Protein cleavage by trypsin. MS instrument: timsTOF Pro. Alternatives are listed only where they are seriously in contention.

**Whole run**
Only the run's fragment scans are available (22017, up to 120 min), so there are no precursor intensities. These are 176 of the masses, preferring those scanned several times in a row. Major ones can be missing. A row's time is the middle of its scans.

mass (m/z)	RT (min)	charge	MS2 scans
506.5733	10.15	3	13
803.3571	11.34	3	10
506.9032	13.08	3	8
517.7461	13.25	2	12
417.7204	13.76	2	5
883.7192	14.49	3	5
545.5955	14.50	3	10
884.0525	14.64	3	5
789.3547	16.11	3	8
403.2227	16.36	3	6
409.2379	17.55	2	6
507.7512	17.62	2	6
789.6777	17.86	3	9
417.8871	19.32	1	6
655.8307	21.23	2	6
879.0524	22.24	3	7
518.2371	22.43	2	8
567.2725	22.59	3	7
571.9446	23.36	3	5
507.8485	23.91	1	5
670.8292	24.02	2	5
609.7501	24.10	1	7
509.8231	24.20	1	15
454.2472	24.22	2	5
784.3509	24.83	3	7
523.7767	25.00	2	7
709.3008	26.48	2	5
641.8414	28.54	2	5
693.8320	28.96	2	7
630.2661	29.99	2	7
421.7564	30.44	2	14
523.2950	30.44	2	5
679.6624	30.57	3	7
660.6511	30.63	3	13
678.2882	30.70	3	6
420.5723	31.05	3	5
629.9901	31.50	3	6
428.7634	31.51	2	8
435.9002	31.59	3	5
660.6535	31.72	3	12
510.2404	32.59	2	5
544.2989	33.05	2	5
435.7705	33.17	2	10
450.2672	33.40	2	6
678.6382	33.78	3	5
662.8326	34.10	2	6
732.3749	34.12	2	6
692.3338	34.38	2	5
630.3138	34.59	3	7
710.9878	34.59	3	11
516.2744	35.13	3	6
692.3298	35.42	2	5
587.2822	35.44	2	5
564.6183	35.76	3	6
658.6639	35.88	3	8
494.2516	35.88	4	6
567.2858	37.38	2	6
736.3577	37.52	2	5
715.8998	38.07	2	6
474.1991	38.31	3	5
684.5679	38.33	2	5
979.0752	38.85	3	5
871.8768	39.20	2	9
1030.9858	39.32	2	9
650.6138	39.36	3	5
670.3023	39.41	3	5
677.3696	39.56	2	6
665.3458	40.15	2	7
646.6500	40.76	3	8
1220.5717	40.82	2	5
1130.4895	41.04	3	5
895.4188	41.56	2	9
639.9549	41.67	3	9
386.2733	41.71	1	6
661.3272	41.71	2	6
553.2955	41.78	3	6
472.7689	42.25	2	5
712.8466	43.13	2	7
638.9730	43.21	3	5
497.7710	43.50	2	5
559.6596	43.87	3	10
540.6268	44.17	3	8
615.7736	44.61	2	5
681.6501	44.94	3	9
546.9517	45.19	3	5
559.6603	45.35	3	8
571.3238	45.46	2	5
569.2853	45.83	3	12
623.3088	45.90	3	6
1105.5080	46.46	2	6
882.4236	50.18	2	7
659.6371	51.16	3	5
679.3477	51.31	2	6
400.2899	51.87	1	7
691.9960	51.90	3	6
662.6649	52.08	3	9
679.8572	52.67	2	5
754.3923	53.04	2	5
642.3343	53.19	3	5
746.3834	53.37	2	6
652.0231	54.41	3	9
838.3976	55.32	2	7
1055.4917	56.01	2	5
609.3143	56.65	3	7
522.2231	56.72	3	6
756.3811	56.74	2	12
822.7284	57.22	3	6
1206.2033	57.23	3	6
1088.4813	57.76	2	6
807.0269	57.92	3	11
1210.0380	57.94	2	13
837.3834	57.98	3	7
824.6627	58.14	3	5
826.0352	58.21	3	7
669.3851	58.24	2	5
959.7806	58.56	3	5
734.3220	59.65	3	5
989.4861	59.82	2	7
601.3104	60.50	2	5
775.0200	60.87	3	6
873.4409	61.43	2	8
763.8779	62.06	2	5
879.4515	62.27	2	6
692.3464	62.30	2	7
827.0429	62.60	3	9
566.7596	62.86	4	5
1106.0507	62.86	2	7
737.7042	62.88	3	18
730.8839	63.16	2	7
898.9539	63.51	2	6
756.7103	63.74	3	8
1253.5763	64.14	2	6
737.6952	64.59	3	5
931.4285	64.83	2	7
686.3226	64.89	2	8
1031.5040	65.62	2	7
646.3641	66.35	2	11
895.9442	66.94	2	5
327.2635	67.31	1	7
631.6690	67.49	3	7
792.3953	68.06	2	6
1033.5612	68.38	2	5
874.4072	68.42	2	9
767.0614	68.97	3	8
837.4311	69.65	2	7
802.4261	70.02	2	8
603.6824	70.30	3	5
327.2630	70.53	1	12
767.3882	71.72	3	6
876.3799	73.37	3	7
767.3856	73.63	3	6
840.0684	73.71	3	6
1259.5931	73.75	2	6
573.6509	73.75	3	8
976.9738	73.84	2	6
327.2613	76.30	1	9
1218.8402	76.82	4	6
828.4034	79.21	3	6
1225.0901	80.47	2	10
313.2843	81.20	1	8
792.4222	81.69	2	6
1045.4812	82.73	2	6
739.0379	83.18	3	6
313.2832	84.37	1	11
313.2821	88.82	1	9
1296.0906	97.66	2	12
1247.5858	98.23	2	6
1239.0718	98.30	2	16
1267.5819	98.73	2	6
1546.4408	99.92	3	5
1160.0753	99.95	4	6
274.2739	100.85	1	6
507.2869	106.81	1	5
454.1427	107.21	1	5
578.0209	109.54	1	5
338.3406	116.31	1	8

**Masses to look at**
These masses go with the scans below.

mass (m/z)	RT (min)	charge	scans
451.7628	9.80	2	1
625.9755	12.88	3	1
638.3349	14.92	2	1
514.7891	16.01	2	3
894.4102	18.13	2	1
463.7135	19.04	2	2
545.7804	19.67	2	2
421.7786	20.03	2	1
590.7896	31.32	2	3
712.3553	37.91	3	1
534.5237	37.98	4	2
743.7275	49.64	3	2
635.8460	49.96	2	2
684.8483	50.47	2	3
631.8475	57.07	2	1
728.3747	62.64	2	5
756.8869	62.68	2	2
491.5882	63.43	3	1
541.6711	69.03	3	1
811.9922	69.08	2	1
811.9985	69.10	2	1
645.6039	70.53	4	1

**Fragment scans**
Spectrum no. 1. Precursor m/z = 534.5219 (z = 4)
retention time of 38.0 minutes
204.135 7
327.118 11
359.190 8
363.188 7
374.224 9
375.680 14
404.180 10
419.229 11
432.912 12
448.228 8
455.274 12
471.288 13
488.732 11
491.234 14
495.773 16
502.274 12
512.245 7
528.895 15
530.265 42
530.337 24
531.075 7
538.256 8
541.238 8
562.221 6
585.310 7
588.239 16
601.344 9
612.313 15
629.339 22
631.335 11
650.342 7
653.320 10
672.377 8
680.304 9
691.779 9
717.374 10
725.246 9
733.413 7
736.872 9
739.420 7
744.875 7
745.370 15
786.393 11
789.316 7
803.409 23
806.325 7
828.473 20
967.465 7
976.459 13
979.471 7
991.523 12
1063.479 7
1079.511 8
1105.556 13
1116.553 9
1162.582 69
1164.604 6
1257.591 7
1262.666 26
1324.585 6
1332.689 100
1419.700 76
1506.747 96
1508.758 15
Possible identities:
1. ARSSQVSSAVGDYARENPLK (prob. 90%)
Peak labels: 1332.689 = y12; 1506.747 = y14; 1419.700 = y13; 1162.582 = y10; 530.265 = b5; 803.409 = b8; 629.339 = b6; 495.773 = y8 2+; 745.370 = y14-NH3 2+; 612.313 = b6-NH3; 1105.556 = y9; 471.288 = y4; 502.274 = a5; 631.335 = y11 2+; 601.344 = a6; 744.875 = y14-H2O 2+; 739.420 = y6-NH3

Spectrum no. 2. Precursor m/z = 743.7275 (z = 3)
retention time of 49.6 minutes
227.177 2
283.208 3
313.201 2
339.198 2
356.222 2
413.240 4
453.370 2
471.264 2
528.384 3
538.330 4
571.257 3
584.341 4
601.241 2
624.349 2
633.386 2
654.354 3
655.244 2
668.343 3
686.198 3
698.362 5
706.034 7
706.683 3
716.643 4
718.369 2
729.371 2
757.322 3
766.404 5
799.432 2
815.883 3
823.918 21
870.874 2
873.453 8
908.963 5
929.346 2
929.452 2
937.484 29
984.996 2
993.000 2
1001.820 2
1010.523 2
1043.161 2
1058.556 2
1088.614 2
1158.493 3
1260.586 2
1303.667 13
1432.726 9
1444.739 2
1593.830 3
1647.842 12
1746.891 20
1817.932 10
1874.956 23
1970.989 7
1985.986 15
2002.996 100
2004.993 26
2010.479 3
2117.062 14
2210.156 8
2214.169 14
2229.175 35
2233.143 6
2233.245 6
Possible identities: unassigned

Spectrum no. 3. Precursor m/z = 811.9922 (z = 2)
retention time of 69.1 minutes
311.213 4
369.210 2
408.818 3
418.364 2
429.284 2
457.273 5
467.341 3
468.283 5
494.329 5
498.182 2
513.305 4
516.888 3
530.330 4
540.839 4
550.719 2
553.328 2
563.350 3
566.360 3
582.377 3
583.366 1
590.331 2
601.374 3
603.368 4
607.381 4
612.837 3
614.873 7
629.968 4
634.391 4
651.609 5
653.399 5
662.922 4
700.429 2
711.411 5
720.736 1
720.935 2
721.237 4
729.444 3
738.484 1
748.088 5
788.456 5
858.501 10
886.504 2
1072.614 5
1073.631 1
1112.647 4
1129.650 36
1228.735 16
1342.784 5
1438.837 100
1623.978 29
Possible identities:
1. AIPLVGTIASVATGKPK (prob. 99%)
Peak labels: 1438.837 = y15; 1129.650 = y12; 1228.735 = y13; 858.501 = y9; 614.873 = y13 2+; 468.283 = int PLVGT; 711.411 = y15-NH3 2+; 494.329 = b5; 634.391 = b7-H2O; 530.330 = y5; 1112.647 = y12-NH3; 513.305 = y5-NH3; 601.374 = y6; 700.429 = y7; 429.284 = y4; 583.366 = y6-H2O

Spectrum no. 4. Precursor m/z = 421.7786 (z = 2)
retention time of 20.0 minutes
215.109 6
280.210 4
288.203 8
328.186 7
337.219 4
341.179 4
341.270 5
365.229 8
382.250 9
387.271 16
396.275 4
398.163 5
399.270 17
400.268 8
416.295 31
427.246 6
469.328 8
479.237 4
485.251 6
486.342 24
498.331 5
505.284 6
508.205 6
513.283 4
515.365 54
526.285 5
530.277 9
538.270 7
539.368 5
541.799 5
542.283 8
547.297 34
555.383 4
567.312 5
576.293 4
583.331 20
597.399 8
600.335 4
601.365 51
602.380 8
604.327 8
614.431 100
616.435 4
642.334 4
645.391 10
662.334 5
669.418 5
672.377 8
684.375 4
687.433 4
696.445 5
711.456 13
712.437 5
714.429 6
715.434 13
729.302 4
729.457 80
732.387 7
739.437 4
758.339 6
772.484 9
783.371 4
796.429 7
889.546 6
Possible identities:
1. LDVVIRK (prob. 85%)
Peak labels: 614.431 = y5; 729.457 = y6; 515.365 = y4; 416.295 = y3; 399.270 = y3-NH3; 711.456 = y6-H2O; 365.229 = y6 2+; 597.399 = y5-NH3; 328.186 = b3; 427.246 = b4; 498.331 = y4-NH3; 712.437 = y6-NH3; 696.445 = b6

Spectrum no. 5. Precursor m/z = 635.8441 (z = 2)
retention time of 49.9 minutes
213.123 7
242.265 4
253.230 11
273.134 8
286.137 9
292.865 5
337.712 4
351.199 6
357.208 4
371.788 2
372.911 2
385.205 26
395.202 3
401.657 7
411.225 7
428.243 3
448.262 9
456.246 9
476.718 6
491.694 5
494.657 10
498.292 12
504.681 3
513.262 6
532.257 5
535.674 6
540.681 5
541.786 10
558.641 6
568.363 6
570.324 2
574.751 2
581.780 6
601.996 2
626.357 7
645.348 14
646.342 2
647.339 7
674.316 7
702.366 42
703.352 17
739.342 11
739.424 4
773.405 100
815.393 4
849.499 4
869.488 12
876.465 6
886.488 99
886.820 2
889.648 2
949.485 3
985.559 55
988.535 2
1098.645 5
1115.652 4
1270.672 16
Possible identities:
1. GDIVLAGLHYGR (prob. 99%)
Peak labels: 773.405 = y7; 886.488 = y8; 985.559 = y9; 702.366 = y6; 385.205 = b4; 645.348 = y5; 498.292 = b5; 286.137 = b3; 626.357 = b7; 1098.645 = y10; 532.257 = y4; 739.424 = b8; 395.202 = y3

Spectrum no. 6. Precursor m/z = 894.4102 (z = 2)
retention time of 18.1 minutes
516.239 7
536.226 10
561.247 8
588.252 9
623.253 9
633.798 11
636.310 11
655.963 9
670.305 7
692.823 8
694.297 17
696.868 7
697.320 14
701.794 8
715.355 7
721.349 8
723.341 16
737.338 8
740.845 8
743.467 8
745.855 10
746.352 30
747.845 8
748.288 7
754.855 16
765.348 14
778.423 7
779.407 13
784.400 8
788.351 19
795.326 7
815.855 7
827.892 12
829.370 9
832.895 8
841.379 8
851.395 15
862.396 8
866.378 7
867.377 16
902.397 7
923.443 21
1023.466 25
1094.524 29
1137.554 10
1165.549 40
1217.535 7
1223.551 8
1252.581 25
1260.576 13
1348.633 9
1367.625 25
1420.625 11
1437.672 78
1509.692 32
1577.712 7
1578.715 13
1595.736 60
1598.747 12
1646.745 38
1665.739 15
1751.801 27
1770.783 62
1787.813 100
Possible identities:
1. SRAYSASQATAASNAASSS (prob. 99%)
Peak labels: 1787.813 = precursor; 1437.672 = b15; 1595.736 = b17; 1165.549 = b12; 746.352 = b16-NH3 2+; 1094.524 = b11; 1252.581 = b13; 1023.466 = b10; 694.297 = y8; 723.341 = b7; 754.855 = b16 2+; 1665.739 = b18-NH3; 851.395 = b8; 765.348 = y9; 1578.715 = b17-NH3; 1420.625 = b15-NH3; 636.310 = b6; 1137.554 = a12; 745.855 = b16-H2O 2+; 536.226 = y6; 1348.633 = b14-H2O; 623.253 = y7; 1223.551 = y14; 832.895 = b18-H2O 2+; 866.378 = y10; 1577.712 = b17-H2O

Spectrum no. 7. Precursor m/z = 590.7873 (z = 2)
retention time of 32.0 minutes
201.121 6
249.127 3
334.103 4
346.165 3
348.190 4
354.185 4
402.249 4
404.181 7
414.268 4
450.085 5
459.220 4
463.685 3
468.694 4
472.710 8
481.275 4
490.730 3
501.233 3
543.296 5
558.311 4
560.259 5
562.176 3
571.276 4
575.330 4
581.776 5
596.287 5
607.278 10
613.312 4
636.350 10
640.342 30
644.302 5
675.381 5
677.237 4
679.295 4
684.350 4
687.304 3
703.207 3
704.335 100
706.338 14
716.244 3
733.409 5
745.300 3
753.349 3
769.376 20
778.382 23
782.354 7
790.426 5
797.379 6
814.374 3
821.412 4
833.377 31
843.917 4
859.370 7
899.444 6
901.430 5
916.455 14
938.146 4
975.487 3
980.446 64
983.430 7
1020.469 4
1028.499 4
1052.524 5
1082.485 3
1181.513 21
Possible identities:
1. TVFEPGEM[Oxidation]VR (prob. 90%)
Peak labels: 704.335 = y6; 980.446 = y8; 833.377 = y7; 640.342 = y6-CH4SO; 769.376 = y7-CH4SO; 607.278 = y5; 201.121 = b2; 581.776 = precursor-H2O 2+; 348.190 = b3; 334.103 = int GEM[Oxidation]; 459.220 = b4-H2O; 490.730 = y8 2+; 687.304 = y6-NH3

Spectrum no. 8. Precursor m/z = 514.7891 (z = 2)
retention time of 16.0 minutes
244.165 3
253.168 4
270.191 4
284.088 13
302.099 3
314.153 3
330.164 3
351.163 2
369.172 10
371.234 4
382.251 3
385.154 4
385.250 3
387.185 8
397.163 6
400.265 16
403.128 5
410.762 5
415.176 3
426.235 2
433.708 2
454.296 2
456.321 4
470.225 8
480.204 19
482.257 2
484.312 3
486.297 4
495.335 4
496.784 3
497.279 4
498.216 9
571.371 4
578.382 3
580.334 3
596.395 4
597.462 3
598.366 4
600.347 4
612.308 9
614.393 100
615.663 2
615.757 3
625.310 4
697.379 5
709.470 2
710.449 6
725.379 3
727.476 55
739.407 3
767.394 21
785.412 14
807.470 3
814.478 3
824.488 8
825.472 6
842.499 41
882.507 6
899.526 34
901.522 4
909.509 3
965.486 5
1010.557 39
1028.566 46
Possible identities:
1. EGDLTIRPK (prob. 99%)
Peak labels: 614.393 = y5; 727.476 = y6; 1028.566 = precursor; 842.499 = y7; 899.526 = y8; 767.394 = b7-H2O; 400.265 = y3; 785.412 = b7; 284.088 = b3-H2O; 498.216 = b5-H2O; 387.185 = a4; 824.488 = y7-H2O; 710.449 = y6-NH3; 882.507 = y8-NH3; 397.163 = b4-H2O; 825.472 = y7-NH3; 495.335 = y4-H2O; 596.395 = y5-H2O; 270.191 = int IR; 330.164 = int DLT; 382.251 = y3-H2O; 302.099 = b3; 415.176 = b4; 244.165 = y2; 709.470 = y6-H2O

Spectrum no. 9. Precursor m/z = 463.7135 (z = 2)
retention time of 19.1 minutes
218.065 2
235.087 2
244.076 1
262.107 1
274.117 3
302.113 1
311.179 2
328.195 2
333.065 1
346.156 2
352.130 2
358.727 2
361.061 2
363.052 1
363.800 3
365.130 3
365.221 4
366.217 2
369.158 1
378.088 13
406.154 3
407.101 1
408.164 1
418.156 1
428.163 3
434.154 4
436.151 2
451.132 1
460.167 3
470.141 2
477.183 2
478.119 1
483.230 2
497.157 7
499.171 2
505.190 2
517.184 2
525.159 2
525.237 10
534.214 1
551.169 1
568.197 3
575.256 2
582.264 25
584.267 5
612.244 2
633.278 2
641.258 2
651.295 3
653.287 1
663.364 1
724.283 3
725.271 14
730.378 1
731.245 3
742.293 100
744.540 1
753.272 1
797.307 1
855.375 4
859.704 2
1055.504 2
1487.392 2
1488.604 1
Possible identities:
1. AIC[Carbamidomethyl]GC[Carbamidomethyl]FAK (prob. 95%)
Peak labels: 742.293 = y6; 582.264 = y5; 725.271 = y6-NH3; 378.088 = int C[Carbamidomethyl]GC[Carbamidomethyl]; 365.221 = y3; 855.375 = y7; 365.130 = int GC[Carbamidomethyl]F; 525.159 = int C[Carbamidomethyl]GC[Carbamidomethyl]F

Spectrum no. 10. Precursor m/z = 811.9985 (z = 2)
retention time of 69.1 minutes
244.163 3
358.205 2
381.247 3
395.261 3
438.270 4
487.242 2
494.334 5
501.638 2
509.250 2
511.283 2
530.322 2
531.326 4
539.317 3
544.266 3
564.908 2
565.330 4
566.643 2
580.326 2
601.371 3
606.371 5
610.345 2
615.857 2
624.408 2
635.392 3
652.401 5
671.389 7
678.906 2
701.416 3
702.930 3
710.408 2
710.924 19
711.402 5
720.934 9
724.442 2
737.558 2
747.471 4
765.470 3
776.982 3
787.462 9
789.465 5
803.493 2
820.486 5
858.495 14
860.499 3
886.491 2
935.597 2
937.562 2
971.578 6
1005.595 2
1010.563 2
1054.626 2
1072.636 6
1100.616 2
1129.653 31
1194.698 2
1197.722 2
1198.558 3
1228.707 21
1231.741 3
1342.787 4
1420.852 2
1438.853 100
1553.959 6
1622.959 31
The same precursor as scan 3 and at about the same time. Shared peaks include scan 3's b5, y5, y6, y9, y12 and y15.
Possible identities:
1. AIPLVGTIASVATGKPK (prob. 99%)
Peak labels: 1438.853 = y15; 1129.653 = y12; 1228.707 = y13; 710.924 = y15-H2O 2+; 858.495 = y9; 787.462 = y8; 1072.636 = y11; 971.578 = y10; 652.401 = b7; 494.334 = b5; 565.330 = y12 2+; 747.471 = b8-H2O; 395.261 = b4; 765.470 = b8; 244.163 = y2; 601.371 = y6; 358.205 = int ATGK; 1054.626 = y11-H2O; 803.493 = precursor-NH3 2+; 530.322 = y5; 1420.852 = y15-H2O; 624.408 = a7; 1194.698 = b13

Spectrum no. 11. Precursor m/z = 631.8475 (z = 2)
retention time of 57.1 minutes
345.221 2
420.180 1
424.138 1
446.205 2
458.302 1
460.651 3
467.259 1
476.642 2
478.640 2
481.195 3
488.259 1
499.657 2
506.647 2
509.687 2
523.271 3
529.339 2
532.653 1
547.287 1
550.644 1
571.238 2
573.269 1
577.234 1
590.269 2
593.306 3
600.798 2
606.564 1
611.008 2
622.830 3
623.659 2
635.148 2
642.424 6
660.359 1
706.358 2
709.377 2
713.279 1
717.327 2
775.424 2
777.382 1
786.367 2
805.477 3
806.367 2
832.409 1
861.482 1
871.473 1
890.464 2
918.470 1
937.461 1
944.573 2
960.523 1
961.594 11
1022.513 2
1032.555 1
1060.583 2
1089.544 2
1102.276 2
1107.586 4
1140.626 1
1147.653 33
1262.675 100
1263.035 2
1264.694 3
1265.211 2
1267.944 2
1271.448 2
Possible identities:
1. DADRYLALIGR (prob. 99%)
Peak labels: 1262.675 = precursor; 1147.653 = y10; 961.594 = y8; 642.424 = y6; 805.477 = y7; 622.830 = precursor-H2O 2+; 529.339 = y5; 717.327 = b6-NH3; 890.464 = a8; 944.573 = y8-NH3; 345.221 = y3; 918.470 = b8; 458.302 = y4

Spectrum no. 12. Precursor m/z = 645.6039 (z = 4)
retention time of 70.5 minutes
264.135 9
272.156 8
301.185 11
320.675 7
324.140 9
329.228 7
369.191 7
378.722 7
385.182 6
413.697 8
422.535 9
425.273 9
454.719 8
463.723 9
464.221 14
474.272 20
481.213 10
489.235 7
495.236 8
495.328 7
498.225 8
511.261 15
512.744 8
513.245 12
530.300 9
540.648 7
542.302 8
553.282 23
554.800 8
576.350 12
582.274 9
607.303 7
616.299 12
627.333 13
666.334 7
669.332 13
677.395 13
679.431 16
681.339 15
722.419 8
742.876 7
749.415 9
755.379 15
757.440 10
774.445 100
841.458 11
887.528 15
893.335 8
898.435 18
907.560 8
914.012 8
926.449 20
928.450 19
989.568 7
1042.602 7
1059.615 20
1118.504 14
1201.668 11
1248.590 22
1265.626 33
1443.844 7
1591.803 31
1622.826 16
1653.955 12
Possible identities:
1. TGRNPQTGNPIEIAAATLPTFKPGK (prob. 90%)
Peak labels: 774.445 = y7; 1265.626 = b12; 1591.803 = b16; 1248.590 = b12-NH3; 1059.615 = y10; 926.449 = b9; 474.272 = int PTFK; 755.379 = b7; 887.528 = y8; 681.339 = b13-NH3 2+; 677.395 = y6; 576.350 = y5; 1653.955 = y16; 301.185 = y3; 463.723 = b9 2+; 454.719 = b9-H2O 2+; 722.419 = y14 2+; 1042.602 = y10-NH3; 378.722 = y7-H2O 2+; 369.191 = b7-H2O 2+; 1443.844 = y14

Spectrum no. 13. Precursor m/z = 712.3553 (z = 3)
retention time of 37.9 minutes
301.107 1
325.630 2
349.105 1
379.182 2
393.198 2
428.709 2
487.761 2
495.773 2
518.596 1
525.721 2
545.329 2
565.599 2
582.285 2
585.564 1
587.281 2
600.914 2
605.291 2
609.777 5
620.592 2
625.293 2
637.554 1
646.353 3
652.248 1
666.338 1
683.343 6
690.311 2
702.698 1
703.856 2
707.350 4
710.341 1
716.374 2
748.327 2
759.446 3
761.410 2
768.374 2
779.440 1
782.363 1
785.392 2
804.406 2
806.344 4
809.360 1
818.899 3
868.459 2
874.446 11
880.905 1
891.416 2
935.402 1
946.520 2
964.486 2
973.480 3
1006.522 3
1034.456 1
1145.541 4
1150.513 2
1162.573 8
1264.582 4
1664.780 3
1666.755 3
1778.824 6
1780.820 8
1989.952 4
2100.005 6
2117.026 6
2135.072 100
Possible identities:
1. ARSSQVSSAVGDYARENPLK (prob. 90%)
Peak labels: 2135.072 = precursor; 1162.573 = y10; 1778.824 = b17; 1145.541 = b12; 1664.780 = b16; 495.773 = y8 2+; 393.198 = b8-H2O 2+; 428.709 = b9-H2O 2+; 768.374 = b15 2+; 880.905 = b17-H2O 2+

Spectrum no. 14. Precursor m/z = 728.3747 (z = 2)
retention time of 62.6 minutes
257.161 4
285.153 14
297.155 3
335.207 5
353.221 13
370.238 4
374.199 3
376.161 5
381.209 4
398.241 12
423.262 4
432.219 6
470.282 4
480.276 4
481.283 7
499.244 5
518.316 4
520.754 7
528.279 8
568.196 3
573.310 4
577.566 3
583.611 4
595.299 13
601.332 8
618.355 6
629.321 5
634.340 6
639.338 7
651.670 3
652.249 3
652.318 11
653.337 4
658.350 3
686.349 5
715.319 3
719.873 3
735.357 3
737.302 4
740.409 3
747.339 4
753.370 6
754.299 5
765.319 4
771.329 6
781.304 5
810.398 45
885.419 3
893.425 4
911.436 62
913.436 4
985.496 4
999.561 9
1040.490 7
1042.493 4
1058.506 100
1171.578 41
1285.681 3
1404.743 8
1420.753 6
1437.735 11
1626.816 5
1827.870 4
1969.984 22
Possible identities:
1. GNLIFTGTGDGYLK (prob. 99%)
Peak labels: 1058.506 = y10; 911.436 = y9; 810.398 = y8; 1171.578 = y11; 285.153 = b3; 595.299 = y5; 398.241 = b4; 652.318 = y6; 528.279 = b5-NH3; 1040.490 = y10-H2O; 520.754 = y10-H2O 2+; 753.370 = y7; 634.340 = y12-NH3 2+; 686.349 = b7-NH3; 629.321 = b6-NH3; 423.262 = y3; 893.425 = y9-H2O; 257.161 = a3; 370.238 = a4; 381.209 = b4-NH3; 480.276 = y4; 735.357 = y7-H2O; 719.873 = precursor-NH3 2+

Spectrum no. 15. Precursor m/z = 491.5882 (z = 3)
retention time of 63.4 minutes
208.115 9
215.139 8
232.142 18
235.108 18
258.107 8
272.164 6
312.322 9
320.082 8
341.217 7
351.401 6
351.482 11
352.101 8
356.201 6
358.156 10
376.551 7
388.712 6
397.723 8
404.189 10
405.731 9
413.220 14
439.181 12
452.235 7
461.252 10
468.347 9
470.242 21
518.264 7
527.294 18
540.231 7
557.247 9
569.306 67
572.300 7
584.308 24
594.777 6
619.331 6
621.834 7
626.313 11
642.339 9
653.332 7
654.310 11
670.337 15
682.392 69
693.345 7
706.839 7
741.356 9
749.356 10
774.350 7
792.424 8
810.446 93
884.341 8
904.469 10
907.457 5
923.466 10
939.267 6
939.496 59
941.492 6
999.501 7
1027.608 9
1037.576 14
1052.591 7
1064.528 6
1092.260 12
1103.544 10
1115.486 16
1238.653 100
Possible identities:
1. SFADIEQIVTHGR (prob. 99%)
Peak labels: 1238.653 = y11; 810.446 = y7; 682.392 = y6; 569.306 = y5; 939.496 = y8; 584.308 = y10 2+; 470.242 = y4; 235.108 = b2; 232.142 = y2; 461.252 = y8-H2O 2+; 405.731 = y7 2+; 258.107 = int EQ; 341.217 = int QIV; 452.235 = y4-H2O; 1052.591 = y9

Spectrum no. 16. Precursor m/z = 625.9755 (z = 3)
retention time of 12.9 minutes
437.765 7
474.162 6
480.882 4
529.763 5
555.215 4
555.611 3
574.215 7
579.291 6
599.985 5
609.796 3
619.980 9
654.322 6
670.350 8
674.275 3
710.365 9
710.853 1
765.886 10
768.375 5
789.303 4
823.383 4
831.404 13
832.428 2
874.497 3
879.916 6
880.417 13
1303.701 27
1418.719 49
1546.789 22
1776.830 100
Possible identities:
1. VDDQDNSLDRTQSRVK (prob. 90%)
Peak labels: 1776.830 = y15; 1418.719 = y12; 1303.701 = y11; 1546.789 = y13; 831.404 = y14 2+; 880.417 = y15-NH3 2+; 619.980 = precursor-H2O 3+; 437.765 = y7 2+; 879.916 = y15-H2O 2+; 555.215 = b5-H2O

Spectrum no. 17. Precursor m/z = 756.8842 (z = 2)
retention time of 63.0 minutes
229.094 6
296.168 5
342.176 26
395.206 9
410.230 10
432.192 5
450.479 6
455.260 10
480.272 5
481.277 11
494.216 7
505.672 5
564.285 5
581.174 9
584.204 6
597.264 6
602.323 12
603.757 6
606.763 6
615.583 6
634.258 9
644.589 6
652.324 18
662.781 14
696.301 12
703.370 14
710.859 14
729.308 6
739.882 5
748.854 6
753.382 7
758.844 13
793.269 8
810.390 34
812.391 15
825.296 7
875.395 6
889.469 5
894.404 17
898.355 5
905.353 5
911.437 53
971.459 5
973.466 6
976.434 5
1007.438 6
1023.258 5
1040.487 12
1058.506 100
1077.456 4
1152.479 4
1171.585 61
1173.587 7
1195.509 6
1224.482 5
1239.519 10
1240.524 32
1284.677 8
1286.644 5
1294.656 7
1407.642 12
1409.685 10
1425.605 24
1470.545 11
Against scan 14, the neutral mass is about 57.02 Da heavier. Recurring here: that scan's y4, y6, y7, y8, y9, y10 and y11. Shifted by that mass: scan 14's b3 to 342.176, b4 to 455.260.
Possible identities:
1. [Carbamidomethyl]-GNLIFTGTGDGYLK (prob. 70%)
Peak labels: 1058.506 = y10; 1171.585 = y11; 911.437 = y9; 810.390 = y8; 342.176 = b3; 652.324 = y6; 894.404 = y9-NH3; 703.370 = b6; 602.323 = b5; 1040.487 = y10-H2O; 455.260 = b4; 1284.677 = y12; 753.382 = y7; 229.094 = b2; 480.272 = y4

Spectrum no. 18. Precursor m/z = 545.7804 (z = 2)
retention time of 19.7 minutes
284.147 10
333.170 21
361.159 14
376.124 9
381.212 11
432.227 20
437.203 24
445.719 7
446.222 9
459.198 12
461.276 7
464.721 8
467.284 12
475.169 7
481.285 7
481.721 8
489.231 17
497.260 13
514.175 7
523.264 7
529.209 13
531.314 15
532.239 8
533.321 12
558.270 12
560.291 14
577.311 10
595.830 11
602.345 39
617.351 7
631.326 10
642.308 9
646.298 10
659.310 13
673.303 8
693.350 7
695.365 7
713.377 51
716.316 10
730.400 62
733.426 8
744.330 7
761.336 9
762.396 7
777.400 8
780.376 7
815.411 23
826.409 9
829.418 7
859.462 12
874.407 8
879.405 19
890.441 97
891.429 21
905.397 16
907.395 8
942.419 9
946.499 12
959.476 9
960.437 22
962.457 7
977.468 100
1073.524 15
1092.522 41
Possible identities:
1. LSC[Carbamidomethyl]QAVVADK (prob. 99%)
Peak labels: 977.468 = y9; 890.441 = y8; 730.400 = y7; 713.377 = y7-NH3; 602.345 = y6; 437.203 = y8-NH3 2+; 960.437 = y9-NH3; 333.170 = y3; 489.231 = y9 2+; 531.314 = y5; 361.159 = b3; 659.310 = b6; 459.198 = int C[Carbamidomethyl]QAV; 376.124 = int SC[Carbamidomethyl]Q; 959.476 = y9-H2O; 445.719 = y8 2+; 829.418 = b8

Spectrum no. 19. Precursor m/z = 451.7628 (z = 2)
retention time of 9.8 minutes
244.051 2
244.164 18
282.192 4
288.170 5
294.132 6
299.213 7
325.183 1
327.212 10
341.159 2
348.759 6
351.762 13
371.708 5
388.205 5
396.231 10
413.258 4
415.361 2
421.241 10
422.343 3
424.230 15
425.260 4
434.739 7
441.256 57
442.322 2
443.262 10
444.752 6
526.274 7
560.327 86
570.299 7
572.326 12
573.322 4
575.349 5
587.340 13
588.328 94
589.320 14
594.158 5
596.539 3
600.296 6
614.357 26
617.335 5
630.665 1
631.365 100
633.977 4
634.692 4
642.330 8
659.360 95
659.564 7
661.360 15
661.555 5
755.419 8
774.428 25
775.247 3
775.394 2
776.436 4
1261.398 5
Possible identities:
1. RAVNFAPK (prob. 85%)
Peak labels: 631.365 = a6; 659.360 = b6; 588.328 = b5; 560.327 = a5; 441.256 = b4; 244.164 = y2; 424.230 = b4-NH3; 327.212 = b3; 642.330 = b6-NH3; 413.258 = a4

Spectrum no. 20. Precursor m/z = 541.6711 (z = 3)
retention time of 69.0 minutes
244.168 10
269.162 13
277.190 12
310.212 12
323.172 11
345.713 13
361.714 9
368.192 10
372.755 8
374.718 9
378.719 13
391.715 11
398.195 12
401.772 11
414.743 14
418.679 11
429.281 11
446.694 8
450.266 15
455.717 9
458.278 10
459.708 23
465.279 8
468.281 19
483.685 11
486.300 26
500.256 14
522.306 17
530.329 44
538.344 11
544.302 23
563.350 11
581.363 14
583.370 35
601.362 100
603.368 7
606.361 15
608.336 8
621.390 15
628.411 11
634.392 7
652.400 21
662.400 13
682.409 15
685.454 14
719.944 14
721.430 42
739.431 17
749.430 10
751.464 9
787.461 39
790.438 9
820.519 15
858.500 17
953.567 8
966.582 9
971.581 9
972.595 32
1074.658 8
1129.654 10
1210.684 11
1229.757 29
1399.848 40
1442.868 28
The same neutral mass as scan 10, in a different charge state and at about the same time. Recurring here: scan 10's b7, y2, y5, y6, y8, y9, y10 and y12.
Possible identities:
1. AIPLVGTIASVATGKPK (prob. 90%)
Peak labels: 601.362 = y6; 530.329 = y5; 787.461 = y8; 486.300 = y10 2+; 652.400 = b7; 468.281 = int PLVGT; 858.500 = y9; 606.361 = y13-NH3 2+; 719.944 = y15 2+; 581.363 = int PLVGTI; 662.400 = y14-H2O 2+; 310.212 = int PLV; 429.281 = y4; 244.168 = y2; 1129.654 = y12; 971.581 = y10; 953.567 = y10-H2O; 634.392 = b7-H2O

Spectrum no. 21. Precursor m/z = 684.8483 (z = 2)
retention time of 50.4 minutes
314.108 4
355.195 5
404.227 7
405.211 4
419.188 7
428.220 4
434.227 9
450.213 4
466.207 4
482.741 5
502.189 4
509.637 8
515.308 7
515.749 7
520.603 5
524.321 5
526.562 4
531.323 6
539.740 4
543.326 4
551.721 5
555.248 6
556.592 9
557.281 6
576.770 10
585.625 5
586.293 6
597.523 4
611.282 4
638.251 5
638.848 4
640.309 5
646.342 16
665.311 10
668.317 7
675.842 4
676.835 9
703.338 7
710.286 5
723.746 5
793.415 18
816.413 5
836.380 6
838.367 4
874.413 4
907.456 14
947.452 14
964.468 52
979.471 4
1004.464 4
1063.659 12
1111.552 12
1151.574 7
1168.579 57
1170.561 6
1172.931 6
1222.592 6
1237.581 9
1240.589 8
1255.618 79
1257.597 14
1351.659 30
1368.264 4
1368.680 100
Possible identities:
1. LSGFGNFDLRDK (prob. 99%)
Peak labels: 1368.680 = precursor; 1255.618 = y11; 1168.579 = y10; 964.468 = y8; 793.415 = y6; 646.342 = y5; 947.452 = y8-NH3; 907.456 = y7; 1111.552 = y9; 1237.581 = y11-H2O; 531.323 = y4; 1222.592 = b11; 482.741 = y8 2+; 838.367 = b8; 405.211 = b4; 466.207 = int FGNF; 675.842 = precursor-H2O 2+

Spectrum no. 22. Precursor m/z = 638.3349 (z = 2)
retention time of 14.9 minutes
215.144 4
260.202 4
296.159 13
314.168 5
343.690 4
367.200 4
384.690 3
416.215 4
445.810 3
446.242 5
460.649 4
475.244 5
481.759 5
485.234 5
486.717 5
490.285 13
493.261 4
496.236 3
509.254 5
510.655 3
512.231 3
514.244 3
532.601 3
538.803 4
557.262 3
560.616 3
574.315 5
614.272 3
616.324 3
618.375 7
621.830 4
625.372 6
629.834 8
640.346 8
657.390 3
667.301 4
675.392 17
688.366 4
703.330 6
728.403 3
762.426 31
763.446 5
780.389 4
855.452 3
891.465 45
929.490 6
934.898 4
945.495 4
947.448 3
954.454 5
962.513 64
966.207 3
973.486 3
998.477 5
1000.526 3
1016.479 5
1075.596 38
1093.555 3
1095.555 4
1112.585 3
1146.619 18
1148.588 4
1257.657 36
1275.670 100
Possible identities:
1. EAIAESGKTELK (prob. 99%)
Peak labels: 1275.670 = precursor; 962.513 = y9; 891.465 = y8; 1075.596 = y10; 762.426 = y7; 1146.619 = y11; 675.392 = y6; 296.159 = b3-H2O; 490.285 = y4; 629.834 = precursor-NH3 2+; 618.375 = y5; 1016.479 = b10; 998.477 = b10-H2O; 314.168 = b3; 446.242 = y8 2+; 481.759 = y9 2+; 945.495 = y9-NH3; 260.202 = y2; 367.200 = b4-H2O; 514.244 = b5; 657.390 = y6-H2O; 384.690 = b8-H2O 2+; 496.236 = b5-H2O

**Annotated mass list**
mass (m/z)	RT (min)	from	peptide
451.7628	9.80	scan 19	RAVNFAPK
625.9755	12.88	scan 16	VDDQDNSLDRTQSRVK
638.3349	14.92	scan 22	EAIAESGKTELK
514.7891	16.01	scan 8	EGDLTIRPK
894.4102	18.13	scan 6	SRAYSASQATAASNAASSS
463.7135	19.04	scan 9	AIC[Carbamidomethyl]GC[Carbamidomethyl]FAK
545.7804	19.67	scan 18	LSC[Carbamidomethyl]QAVVADK
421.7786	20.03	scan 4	LDVVIRK
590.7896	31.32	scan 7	TVFEPGEM[Oxidation]VR
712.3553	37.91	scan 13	ARSSQVSSAVGDYARENPLK
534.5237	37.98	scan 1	ARSSQVSSAVGDYARENPLK
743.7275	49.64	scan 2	unknown
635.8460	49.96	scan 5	GDIVLAGLHYGR
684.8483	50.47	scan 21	LSGFGNFDLRDK
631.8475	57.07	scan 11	DADRYLALIGR
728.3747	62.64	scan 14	GNLIFTGTGDGYLK
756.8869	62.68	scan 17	[Carbamidomethyl]-GNLIFTGTGDGYLK (uncertain)
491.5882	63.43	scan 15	SFADIEQIVTHGR
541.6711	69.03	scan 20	AIPLVGTIASVATGKPK
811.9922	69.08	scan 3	AIPLVGTIASVATGKPK
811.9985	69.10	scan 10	AIPLVGTIASVATGKPK
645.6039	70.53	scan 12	TGRNPQTGNPIEIAAATLPTFKPGK